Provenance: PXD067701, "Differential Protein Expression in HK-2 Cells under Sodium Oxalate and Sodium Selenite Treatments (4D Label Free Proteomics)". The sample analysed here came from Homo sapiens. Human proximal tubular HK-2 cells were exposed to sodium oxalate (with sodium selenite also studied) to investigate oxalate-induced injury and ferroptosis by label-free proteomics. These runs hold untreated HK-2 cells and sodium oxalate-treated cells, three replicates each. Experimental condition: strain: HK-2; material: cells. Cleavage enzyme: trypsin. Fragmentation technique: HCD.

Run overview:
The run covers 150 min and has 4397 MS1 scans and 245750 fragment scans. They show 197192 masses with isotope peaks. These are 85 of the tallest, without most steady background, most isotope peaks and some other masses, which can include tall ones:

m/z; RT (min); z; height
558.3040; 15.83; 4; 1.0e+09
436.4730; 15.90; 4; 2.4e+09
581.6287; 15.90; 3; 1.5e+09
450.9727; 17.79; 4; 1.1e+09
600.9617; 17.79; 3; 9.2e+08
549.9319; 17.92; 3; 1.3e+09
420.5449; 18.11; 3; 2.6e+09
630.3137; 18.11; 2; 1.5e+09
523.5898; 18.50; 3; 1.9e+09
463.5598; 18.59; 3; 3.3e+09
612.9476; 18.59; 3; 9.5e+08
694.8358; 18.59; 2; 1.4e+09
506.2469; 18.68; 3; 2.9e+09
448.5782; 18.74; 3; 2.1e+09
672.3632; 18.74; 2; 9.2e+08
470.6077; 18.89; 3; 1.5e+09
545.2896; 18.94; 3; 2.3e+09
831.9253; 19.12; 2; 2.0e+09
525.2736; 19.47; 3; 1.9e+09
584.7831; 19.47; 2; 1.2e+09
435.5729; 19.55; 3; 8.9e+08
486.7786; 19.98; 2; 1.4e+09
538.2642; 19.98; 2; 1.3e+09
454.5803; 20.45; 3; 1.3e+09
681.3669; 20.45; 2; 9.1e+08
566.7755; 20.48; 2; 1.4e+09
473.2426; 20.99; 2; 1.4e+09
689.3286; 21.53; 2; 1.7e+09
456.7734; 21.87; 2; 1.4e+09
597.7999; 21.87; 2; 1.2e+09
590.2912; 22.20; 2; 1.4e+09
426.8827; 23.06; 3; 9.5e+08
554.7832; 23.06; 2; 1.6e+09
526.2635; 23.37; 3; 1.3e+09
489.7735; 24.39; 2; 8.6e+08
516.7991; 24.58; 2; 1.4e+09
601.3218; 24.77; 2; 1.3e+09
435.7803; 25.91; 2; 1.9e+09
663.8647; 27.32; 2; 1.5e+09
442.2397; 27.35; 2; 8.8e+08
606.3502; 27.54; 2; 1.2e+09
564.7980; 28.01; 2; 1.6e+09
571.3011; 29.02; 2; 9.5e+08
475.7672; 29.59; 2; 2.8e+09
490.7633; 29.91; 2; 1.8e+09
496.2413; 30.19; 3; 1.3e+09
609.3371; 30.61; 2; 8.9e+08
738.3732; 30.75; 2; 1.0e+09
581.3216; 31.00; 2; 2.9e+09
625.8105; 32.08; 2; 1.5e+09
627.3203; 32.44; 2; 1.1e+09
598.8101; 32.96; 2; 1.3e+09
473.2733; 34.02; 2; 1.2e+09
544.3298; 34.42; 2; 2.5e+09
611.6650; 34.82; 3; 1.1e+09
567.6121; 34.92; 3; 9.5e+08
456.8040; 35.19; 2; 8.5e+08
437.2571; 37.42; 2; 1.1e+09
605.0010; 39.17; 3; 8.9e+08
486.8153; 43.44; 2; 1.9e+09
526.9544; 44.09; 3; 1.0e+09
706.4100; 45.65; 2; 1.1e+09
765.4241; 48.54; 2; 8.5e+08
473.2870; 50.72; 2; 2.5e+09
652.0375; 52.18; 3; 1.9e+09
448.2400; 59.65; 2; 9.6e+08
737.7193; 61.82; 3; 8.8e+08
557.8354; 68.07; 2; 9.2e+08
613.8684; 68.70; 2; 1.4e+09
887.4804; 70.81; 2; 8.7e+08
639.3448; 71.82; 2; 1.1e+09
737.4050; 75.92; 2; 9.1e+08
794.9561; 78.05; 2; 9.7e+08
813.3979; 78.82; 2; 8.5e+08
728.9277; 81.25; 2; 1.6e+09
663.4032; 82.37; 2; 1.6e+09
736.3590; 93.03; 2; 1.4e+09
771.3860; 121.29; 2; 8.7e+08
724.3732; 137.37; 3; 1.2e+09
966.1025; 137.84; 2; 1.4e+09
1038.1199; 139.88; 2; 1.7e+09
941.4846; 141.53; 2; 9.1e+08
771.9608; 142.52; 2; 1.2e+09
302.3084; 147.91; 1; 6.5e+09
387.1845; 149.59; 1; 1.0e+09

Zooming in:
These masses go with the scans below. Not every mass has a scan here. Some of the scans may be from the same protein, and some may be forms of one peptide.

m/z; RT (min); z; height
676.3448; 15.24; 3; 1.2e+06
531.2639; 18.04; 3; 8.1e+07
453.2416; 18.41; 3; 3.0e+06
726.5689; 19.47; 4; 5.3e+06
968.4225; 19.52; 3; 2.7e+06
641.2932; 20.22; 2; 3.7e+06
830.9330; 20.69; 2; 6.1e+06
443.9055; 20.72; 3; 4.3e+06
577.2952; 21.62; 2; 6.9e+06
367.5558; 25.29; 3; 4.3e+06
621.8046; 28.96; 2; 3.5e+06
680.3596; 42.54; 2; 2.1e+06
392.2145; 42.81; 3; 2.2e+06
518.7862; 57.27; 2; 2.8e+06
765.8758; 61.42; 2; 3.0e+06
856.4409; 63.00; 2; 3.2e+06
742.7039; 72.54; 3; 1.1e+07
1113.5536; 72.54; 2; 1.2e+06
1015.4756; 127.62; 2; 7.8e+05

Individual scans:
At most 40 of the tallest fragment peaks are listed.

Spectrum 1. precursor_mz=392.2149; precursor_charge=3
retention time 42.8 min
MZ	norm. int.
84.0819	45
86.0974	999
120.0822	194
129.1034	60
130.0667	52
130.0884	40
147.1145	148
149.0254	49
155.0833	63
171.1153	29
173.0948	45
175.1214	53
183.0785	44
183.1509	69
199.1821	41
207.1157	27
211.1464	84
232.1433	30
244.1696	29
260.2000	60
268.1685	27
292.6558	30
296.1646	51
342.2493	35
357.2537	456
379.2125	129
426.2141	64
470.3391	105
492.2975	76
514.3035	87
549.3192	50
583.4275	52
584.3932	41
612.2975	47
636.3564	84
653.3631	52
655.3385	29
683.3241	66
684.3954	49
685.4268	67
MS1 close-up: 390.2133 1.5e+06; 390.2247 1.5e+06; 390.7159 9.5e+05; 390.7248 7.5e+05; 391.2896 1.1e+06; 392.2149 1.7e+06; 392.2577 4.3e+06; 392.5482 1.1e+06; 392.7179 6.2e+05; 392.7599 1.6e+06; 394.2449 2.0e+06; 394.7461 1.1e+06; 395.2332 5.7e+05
Fragment matches:
L/I immonium: 86.0974
F immonium: 120.0822
y1: 175.1214
y2: 232.1433
y3: 379.2125
b4: 426.2141
y4: 492.2975
b5: 612.2975
Match: GRPDWAIFGR, 90%
From: Supervillin (SVIL, O95425)

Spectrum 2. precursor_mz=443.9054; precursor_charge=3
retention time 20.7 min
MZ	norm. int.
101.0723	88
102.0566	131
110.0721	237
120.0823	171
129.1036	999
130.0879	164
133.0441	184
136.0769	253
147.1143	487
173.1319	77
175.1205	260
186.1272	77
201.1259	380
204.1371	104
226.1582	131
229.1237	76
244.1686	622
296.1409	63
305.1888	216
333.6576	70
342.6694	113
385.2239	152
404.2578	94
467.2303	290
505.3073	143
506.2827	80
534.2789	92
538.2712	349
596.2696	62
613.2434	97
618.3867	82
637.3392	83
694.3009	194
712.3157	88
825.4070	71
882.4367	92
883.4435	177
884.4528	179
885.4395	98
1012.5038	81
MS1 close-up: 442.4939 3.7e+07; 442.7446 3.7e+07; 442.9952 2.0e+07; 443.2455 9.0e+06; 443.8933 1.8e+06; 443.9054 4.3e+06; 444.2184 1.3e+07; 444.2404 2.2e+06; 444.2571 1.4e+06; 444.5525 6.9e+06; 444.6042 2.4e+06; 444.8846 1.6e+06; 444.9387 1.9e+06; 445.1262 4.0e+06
Fragment matches:
E immonium: 102.0566
H immonium: 110.0721
y1-H2O: 129.1036
y1-NH3: 130.0879
y1: 147.1143
y2-H2O: 186.1272
y2: 204.1371
y3: 305.1888
y4: 404.2578
internal-HETV: 467.2303
y5: 505.3073
b6: 613.2434
y6: 618.3867
b7-H2O: 694.3009
b7: 712.3157
b8: 825.4070
Match: GGMHETVLTVTGK, 99%
From: Supervillin (SVIL, O95425)

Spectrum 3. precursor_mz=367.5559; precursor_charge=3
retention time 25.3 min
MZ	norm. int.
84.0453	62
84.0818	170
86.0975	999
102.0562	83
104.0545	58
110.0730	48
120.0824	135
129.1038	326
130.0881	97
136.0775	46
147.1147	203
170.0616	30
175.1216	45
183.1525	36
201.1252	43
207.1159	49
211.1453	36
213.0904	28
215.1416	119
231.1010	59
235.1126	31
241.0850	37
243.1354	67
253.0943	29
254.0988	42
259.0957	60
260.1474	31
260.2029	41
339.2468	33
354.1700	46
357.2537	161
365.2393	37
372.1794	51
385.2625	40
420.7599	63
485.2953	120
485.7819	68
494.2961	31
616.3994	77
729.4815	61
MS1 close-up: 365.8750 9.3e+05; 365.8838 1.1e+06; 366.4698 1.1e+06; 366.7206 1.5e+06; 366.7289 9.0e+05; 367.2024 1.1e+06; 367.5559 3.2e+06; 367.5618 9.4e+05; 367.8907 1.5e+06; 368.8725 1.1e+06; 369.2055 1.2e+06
Fragment matches:
E-H2O immonium: 84.0453
K-NH3 immonium: 84.0818
L/I immonium: 86.0975
E immonium: 102.0562
M immonium: 104.0545
y1-H2O: 129.1038
y1-NH3: 130.0881
y1: 147.1147
internal-PL-CO: 183.1525
internal-PL: 211.1453
a2: 215.1416
internal-EE-CO: 231.1010
internal-EE-H2O: 241.0850
b2: 243.1354
internal-EE: 259.0957
internal-MK: 260.1474
y2: 260.2029
b3-H2O: 354.1700
y3: 357.2537
y6 2+: 365.2393
b3: 372.1794
y7-H2O 2+: 420.7599
y5: 616.3994
y6: 729.4815
Match: LEELMKPLK, 95%
From: Splicing factor, suppressor of white-apricot homolog (SFSWAP, Q12872)

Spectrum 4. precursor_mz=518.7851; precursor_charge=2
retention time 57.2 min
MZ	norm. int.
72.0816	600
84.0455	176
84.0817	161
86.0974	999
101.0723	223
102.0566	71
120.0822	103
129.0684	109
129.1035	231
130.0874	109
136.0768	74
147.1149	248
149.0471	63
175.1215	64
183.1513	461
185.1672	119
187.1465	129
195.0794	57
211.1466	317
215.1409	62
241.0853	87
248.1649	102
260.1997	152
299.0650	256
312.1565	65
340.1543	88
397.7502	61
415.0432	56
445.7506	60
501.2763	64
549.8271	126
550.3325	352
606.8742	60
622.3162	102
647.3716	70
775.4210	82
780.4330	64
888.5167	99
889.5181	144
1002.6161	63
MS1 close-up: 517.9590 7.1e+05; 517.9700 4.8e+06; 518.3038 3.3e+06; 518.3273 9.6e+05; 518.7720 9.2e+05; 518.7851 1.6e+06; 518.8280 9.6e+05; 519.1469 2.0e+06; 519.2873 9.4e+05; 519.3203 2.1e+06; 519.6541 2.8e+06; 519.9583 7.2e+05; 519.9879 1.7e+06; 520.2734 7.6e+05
Fragment matches:
E-H2O immonium: 84.0455
K-NH3 immonium: 84.0817
L/I immonium: 86.0974
a2: 101.0723
F immonium: 120.0822
y1-H2O: 129.1035
y1-NH3: 130.0874
y1: 147.1149
y2: 260.1997
y7-H2O 2+: 445.7506
y6: 780.4330
Match: GAQFEIMLK, 65%
From: Splicing factor, suppressor of white-apricot homolog (SFSWAP, Q12872), if the peptide is right

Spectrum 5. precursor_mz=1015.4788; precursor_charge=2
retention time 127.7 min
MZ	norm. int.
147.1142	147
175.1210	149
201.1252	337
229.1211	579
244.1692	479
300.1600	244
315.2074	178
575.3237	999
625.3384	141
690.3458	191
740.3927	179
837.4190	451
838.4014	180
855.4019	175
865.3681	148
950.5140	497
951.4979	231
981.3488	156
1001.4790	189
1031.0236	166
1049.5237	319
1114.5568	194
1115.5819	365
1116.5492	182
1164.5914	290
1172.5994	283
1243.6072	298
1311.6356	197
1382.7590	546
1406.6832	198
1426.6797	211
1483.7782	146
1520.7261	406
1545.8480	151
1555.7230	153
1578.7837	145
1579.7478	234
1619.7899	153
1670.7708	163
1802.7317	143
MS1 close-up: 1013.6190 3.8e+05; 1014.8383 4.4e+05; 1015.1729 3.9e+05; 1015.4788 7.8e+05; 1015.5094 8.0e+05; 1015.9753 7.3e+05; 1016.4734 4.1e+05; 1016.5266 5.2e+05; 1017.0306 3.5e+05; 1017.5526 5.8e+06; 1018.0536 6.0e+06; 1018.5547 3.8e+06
Fragment matches:
y1: 147.1142
a2: 201.1252
b2: 229.1211
y2: 244.1692
y3: 315.2074
y5: 575.3237
y6: 690.3458
y7: 837.4190
y8: 950.5140
b8: 981.3488
y10: 1164.5914
y12: 1426.6797
y13: 1555.7230
y14: 1670.7708
Match: VEMDEDFDVIFDPYAPK, 90%
From: Supervillin (SVIL, O95425)

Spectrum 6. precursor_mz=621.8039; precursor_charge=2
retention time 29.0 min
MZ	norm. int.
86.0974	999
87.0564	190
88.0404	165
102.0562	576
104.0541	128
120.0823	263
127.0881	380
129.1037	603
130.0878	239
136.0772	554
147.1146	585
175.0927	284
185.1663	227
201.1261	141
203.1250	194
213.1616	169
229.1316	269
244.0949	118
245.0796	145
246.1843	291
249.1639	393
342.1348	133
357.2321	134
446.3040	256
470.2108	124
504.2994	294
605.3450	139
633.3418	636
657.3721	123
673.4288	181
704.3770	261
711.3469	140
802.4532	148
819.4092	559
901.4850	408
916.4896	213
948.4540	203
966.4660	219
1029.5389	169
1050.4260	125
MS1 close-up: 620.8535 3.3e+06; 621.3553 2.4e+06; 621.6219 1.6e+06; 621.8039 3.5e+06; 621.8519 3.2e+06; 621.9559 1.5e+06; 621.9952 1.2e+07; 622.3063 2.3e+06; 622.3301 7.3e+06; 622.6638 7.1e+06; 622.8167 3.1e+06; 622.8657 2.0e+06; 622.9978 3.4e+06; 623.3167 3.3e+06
Fragment matches: none made
Match: none found

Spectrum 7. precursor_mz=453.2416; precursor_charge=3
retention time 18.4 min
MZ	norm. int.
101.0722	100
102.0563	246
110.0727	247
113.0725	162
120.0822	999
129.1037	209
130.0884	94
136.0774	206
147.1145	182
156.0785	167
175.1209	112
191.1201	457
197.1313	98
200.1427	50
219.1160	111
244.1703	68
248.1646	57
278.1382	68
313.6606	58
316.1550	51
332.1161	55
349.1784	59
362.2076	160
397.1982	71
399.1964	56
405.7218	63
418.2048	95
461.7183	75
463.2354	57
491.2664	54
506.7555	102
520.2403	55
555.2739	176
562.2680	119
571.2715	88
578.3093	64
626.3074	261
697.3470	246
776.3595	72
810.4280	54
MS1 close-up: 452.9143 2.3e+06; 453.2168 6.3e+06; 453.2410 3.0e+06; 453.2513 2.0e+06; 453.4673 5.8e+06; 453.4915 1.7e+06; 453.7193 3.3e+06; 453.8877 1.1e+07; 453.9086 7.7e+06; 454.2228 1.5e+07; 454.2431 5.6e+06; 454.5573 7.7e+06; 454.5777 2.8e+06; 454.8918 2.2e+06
Fragment matches:
y1-NH3: 130.0884
Y immonium: 136.0774
y1: 147.1145
y5 2+: 278.1382
y6 2+: 313.6606
y7 2+: 349.1784
y5: 555.2739
b5: 562.2680
y6: 626.3074
y7: 697.3470
Match: VAYPMVAAYSASK, 90%
From: 11-beta-hydroxysteroid dehydrogenase 1 (HSD11B1, P28845)

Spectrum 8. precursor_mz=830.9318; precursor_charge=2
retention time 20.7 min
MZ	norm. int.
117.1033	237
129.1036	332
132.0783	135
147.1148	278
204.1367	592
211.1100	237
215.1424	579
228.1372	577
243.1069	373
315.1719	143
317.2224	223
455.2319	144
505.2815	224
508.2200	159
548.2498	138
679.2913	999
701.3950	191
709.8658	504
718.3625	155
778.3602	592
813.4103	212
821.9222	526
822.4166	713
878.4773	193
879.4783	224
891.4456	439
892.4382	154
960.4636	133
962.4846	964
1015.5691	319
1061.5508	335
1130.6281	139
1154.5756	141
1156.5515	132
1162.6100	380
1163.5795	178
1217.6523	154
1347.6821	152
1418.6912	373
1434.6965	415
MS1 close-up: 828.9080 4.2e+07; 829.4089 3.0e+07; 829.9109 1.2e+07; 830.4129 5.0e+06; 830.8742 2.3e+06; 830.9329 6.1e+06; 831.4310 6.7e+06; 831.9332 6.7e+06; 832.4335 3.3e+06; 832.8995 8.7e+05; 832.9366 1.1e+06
Fragment matches:
y1-H2O: 129.1036
y1: 147.1148
y2: 204.1367
a2: 215.1424
y3: 317.2224
y5: 505.2815
y7: 701.3950
y14 2+: 709.8658
p-H2O 2+: 821.9222
p-NH3 2+: 822.4166
b9: 960.4636
y10: 1015.5691
y11: 1130.6281
b11: 1156.5515
y12: 1217.6523
y14: 1418.6912
Match: EISNSDGTRPVGMLGK, 99%
From: Pre-mRNA-splicing factor RBM22 (RBM22, Q9NW64)

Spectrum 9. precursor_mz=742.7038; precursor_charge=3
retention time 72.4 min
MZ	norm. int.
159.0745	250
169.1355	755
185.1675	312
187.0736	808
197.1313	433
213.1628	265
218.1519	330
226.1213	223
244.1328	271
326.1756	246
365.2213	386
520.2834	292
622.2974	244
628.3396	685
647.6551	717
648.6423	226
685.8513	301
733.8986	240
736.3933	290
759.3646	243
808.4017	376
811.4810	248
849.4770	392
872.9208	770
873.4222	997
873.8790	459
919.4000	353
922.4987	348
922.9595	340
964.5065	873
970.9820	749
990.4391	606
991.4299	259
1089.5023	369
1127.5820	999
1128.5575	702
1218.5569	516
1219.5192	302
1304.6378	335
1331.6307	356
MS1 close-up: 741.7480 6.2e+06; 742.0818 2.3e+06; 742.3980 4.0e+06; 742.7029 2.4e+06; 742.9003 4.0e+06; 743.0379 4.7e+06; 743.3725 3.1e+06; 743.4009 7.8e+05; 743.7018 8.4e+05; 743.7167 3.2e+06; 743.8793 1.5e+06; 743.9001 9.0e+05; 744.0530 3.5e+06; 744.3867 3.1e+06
Fragment matches:
b2: 187.0736
internal-EVP: 326.1756
y5: 622.2974
y17 3+: 647.6551
y6: 759.3646
y14 2+: 808.4017
y15 2+: 872.9208
y15 2+ M+1: 873.4222
y7: 919.4000
y17 2+: 970.9820
y8: 990.4391
y9: 1089.5023
y10: 1218.5569
y11: 1331.6307
Match: GEVPVEGNLLEVAC(cam)HC(cam)SSLR, 99%
From: Supervillin (SVIL, O95425)

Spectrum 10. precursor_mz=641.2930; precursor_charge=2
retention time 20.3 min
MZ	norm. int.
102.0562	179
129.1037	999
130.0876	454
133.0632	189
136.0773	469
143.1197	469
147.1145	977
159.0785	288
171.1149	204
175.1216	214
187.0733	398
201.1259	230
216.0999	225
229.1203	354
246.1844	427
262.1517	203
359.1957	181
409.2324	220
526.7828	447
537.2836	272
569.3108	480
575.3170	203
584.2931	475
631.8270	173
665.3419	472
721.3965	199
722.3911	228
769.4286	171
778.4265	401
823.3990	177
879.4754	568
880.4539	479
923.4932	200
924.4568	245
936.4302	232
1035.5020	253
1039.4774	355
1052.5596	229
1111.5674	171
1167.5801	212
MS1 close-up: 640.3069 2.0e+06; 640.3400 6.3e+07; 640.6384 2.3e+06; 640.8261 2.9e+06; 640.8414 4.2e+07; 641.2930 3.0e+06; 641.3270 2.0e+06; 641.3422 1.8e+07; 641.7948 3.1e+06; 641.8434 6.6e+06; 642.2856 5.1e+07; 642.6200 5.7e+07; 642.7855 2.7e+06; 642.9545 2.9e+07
Fragment matches:
E immonium: 102.0562
Y immonium: 136.0773
y1: 175.1216
y2: 262.1517
Match: DPEADSEYLSR, 30%; alternatively TSDVGGYYYEK, 10%
The fragments do not clearly separate these candidates.
From: Supervillin (SVIL, O95425), if the peptide is right

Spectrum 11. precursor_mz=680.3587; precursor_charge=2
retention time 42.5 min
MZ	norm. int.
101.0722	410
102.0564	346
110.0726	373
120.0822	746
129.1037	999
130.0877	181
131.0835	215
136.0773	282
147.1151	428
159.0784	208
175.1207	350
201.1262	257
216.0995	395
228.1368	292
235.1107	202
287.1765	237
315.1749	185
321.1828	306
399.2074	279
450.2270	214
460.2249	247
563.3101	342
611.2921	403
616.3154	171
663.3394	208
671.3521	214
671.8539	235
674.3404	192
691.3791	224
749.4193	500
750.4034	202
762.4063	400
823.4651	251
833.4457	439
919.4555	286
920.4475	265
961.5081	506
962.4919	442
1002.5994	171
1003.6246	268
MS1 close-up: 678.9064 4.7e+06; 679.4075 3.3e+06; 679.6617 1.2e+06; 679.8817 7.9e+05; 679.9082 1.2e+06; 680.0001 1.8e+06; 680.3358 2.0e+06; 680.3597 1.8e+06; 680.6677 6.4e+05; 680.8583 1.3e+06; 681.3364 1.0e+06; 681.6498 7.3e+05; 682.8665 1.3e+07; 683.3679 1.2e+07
Fragment matches:
Q immonium: 101.0722
F immonium: 120.0822
y1: 175.1207
b4: 399.2074
b6: 611.2921
p-H2O 2+: 671.3521
p-NH3 2+: 671.8539
y6: 749.4193
y8: 961.5081
Match: GQGRPDWAIFGR, 50%
From: Supervillin (SVIL, O95425), if the peptide is right

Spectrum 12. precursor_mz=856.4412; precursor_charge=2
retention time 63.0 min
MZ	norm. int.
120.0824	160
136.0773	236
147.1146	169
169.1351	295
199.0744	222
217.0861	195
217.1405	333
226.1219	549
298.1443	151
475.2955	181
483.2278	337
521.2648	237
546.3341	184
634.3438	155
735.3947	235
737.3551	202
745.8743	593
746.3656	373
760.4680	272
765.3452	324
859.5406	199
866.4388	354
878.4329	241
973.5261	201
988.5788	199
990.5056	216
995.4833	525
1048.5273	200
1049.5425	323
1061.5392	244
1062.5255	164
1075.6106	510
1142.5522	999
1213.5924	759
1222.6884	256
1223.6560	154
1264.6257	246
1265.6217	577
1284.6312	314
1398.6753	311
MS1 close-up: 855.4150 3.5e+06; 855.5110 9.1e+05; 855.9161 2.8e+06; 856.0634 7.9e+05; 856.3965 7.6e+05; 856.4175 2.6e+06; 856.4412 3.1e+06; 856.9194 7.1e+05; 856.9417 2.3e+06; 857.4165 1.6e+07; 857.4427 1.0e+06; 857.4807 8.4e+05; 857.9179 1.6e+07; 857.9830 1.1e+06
Fragment matches:
F immonium: 120.0824
y1: 147.1146
y5: 475.2955
y6: 546.3341
y8: 760.4680
y9: 859.5406
y10: 988.5788
y11: 1075.6106
y12: 1222.6884
Match: SSNSNFSEVTLAGLASK, 99%
From: Supervillin (SVIL, O95425)

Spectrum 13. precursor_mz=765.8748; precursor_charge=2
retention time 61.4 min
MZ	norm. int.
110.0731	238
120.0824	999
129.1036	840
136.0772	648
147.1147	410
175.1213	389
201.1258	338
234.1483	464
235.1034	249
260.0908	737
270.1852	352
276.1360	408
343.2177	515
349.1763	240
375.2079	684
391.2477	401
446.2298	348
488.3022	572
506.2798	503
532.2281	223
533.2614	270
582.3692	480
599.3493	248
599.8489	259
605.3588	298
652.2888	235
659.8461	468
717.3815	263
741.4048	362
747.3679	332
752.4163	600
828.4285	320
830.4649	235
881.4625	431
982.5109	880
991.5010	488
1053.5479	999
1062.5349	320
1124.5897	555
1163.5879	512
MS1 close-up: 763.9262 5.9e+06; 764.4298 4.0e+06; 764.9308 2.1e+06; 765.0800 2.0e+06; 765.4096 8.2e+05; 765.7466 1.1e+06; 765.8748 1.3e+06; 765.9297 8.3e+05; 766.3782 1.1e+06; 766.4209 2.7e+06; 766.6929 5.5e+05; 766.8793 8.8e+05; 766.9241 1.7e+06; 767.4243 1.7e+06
Fragment matches:
F immonium: 120.0824
Y immonium: 136.0772
y1: 175.1213
b3: 260.0908
y4: 506.2798
y6: 752.4163
y7: 881.4625
y8: 982.5109
y9: 1053.5479
y10: 1124.5897
Match: SGDFAATEFVYPAR, 99%
From: Supervillin (SVIL, O95425)

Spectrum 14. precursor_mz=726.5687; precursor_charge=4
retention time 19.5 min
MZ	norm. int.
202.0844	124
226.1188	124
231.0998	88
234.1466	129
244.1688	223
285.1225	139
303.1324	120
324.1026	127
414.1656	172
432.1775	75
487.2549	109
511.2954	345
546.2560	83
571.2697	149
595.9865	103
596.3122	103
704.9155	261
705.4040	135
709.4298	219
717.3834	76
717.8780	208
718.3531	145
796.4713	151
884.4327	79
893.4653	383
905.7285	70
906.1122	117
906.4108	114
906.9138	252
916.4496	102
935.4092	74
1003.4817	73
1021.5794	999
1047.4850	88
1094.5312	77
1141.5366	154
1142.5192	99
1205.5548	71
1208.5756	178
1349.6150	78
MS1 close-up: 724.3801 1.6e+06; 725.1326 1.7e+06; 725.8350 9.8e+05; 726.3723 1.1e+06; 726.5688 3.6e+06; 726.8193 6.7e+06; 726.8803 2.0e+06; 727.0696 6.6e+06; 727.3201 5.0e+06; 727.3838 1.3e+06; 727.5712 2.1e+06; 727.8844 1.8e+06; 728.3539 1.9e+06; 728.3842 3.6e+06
Fragment matches:
y2: 234.1466
b2: 324.1026
y8: 916.4496
y9: 1047.4850
y11: 1205.5548
y13: 1349.6150
Match: YC(cam)TETSGVHGDSPYGSGTMDTHSLESK, 60%
From: Supervillin (SVIL, O95425), if the peptide is right

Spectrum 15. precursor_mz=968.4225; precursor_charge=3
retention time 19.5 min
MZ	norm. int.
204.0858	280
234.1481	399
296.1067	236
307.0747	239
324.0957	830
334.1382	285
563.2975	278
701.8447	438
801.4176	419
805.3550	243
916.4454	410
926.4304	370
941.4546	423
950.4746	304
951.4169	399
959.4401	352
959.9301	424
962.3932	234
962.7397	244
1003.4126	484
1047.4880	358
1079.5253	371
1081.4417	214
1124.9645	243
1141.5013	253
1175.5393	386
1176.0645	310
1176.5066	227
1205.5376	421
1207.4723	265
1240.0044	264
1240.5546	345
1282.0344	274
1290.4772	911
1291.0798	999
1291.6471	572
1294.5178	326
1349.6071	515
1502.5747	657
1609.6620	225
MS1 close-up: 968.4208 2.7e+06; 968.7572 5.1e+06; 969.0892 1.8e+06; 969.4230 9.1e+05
Fragment matches:
y2: 234.1481
a2: 296.1067
b2: 324.0957
y5: 563.2975
y7: 801.4176
y15 2+: 805.3550
y8: 916.4454
p-H2O 3+: 962.3932
p-NH3 3+: 962.7397
y19 2+: 1003.4126
y9: 1047.4880
y23 2+: 1175.5393
y11: 1205.5376
b11: 1207.4723
y25-NH3 2+: 1282.0344
b12: 1294.5178
y13: 1349.6071
Match: YC(cam)TETSGVHGDSPYGSGTMDTHSLESK, 90%
From: Supervillin (SVIL, O95425)

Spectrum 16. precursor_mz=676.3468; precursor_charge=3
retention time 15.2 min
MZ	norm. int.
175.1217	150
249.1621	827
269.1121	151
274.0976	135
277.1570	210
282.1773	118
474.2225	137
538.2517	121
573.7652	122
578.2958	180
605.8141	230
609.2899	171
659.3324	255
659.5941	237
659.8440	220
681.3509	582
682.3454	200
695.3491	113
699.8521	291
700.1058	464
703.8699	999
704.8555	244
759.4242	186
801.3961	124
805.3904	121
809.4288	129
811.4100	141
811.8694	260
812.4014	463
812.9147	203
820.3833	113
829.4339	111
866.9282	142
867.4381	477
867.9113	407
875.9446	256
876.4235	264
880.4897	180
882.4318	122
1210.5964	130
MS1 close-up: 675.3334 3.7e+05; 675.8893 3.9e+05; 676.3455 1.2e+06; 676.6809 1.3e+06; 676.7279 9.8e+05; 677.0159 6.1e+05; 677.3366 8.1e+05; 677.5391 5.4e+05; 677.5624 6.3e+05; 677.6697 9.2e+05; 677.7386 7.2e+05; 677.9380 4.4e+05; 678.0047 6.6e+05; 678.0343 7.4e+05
Fragment matches:
y1: 175.1217
a2: 249.1621
b2: 277.1570
y11 2+: 605.8141
y6: 681.3509
y13-NH3 2+: 695.3491
y13 2+: 703.8699
b15 2+: 801.3961
y7: 809.4288
y16-H2O 2+: 866.9282
y16-NH3 2+: 867.4381
y16 2+: 875.9446
y8: 880.4897
y11: 1210.5964
Match: YIQSEPVSQDAKPTGHNR, 90%
From: Supervillin (SVIL, O95425)

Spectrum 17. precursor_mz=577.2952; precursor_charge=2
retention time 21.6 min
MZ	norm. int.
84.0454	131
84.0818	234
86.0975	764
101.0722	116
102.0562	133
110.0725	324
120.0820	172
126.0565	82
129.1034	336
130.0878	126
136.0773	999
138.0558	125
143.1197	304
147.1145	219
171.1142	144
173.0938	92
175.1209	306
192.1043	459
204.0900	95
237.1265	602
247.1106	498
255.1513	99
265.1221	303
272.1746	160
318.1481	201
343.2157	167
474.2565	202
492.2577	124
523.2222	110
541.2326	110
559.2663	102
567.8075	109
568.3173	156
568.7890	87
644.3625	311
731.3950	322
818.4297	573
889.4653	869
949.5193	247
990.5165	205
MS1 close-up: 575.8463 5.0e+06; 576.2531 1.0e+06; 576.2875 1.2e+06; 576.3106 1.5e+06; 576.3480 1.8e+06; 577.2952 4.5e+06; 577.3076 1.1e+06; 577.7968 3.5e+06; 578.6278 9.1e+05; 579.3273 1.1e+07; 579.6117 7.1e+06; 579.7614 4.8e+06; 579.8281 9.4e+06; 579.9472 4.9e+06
Fragment matches:
L/I immonium: 86.0975
Y immonium: 136.0773
internal-GL-CO: 143.1197
internal-GL: 171.1142
internal-TA: 173.0938
y1: 175.1209
a2: 237.1265
b2-H2O: 247.1106
y2-NH3: 255.1513
b2: 265.1221
y2: 272.1746
b3-H2O: 318.1481
y3: 343.2157
y4: 474.2565
y6: 644.3625
y7: 731.3950
y8: 818.4297
y9: 889.4653
y10: 990.5165
Match: YTASSGLMAPR, 99%
From: V-type proton ATPase subunit S1 (ATP6AP1, Q15904)

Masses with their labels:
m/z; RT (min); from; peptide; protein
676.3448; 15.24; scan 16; YIQSEPVSQDAKPTGHNR; SVIL
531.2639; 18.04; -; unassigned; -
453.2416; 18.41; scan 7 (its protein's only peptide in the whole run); VAYPMVAAYSASK; HSD11B1 (rests on one peptide)
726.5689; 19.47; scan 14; YC(cam)TETSGVHGDSPYGSGTMDTHSLESK (uncertain); SVIL, if the peptide is right
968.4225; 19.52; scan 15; YC(cam)TETSGVHGDSPYGSGTMDTHSLESK; SVIL
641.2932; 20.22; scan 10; DPEADSEYLSR (only a guess); SVIL, if the peptide is right
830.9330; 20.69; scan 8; EISNSDGTRPVGMLGK; RBM22
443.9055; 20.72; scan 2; GGMHETVLTVTGK; SVIL
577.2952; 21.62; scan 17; YTASSGLMAPR; ATP6AP1
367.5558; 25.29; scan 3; LEELMKPLK; SFSWAP
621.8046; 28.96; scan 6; unassigned; -
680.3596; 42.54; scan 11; GQGRPDWAIFGR (only a guess); SVIL, if the peptide is right
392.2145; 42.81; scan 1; GRPDWAIFGR; SVIL
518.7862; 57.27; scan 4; GAQFEIMLK (uncertain); SFSWAP, if the peptide is right
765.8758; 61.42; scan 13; SGDFAATEFVYPAR; SVIL
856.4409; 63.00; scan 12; SSNSNFSEVTLAGLASK; SVIL
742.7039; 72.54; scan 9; GEVPVEGNLLEVAC(cam)HC(cam)SSLR; SVIL
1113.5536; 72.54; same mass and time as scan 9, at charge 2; GEVPVEGNLLEVAC(cam)HC(cam)SSLR; SVIL
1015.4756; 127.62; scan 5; VEMDEDFDVIFDPYAPK; SVIL

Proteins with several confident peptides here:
- Scans 1, 2, 5, 9, 12, 13, 15 and 16: 8 peptides of Supervillin (SVIL, O95425). These scans cover residues 75-101, 518-535, 1282-1294, 1324-1340, 1399-1415, 1656-1665, 1888-1907 and 2010-2023 of its 2214 residues. Scans 10, 11 and 14 may belong here too.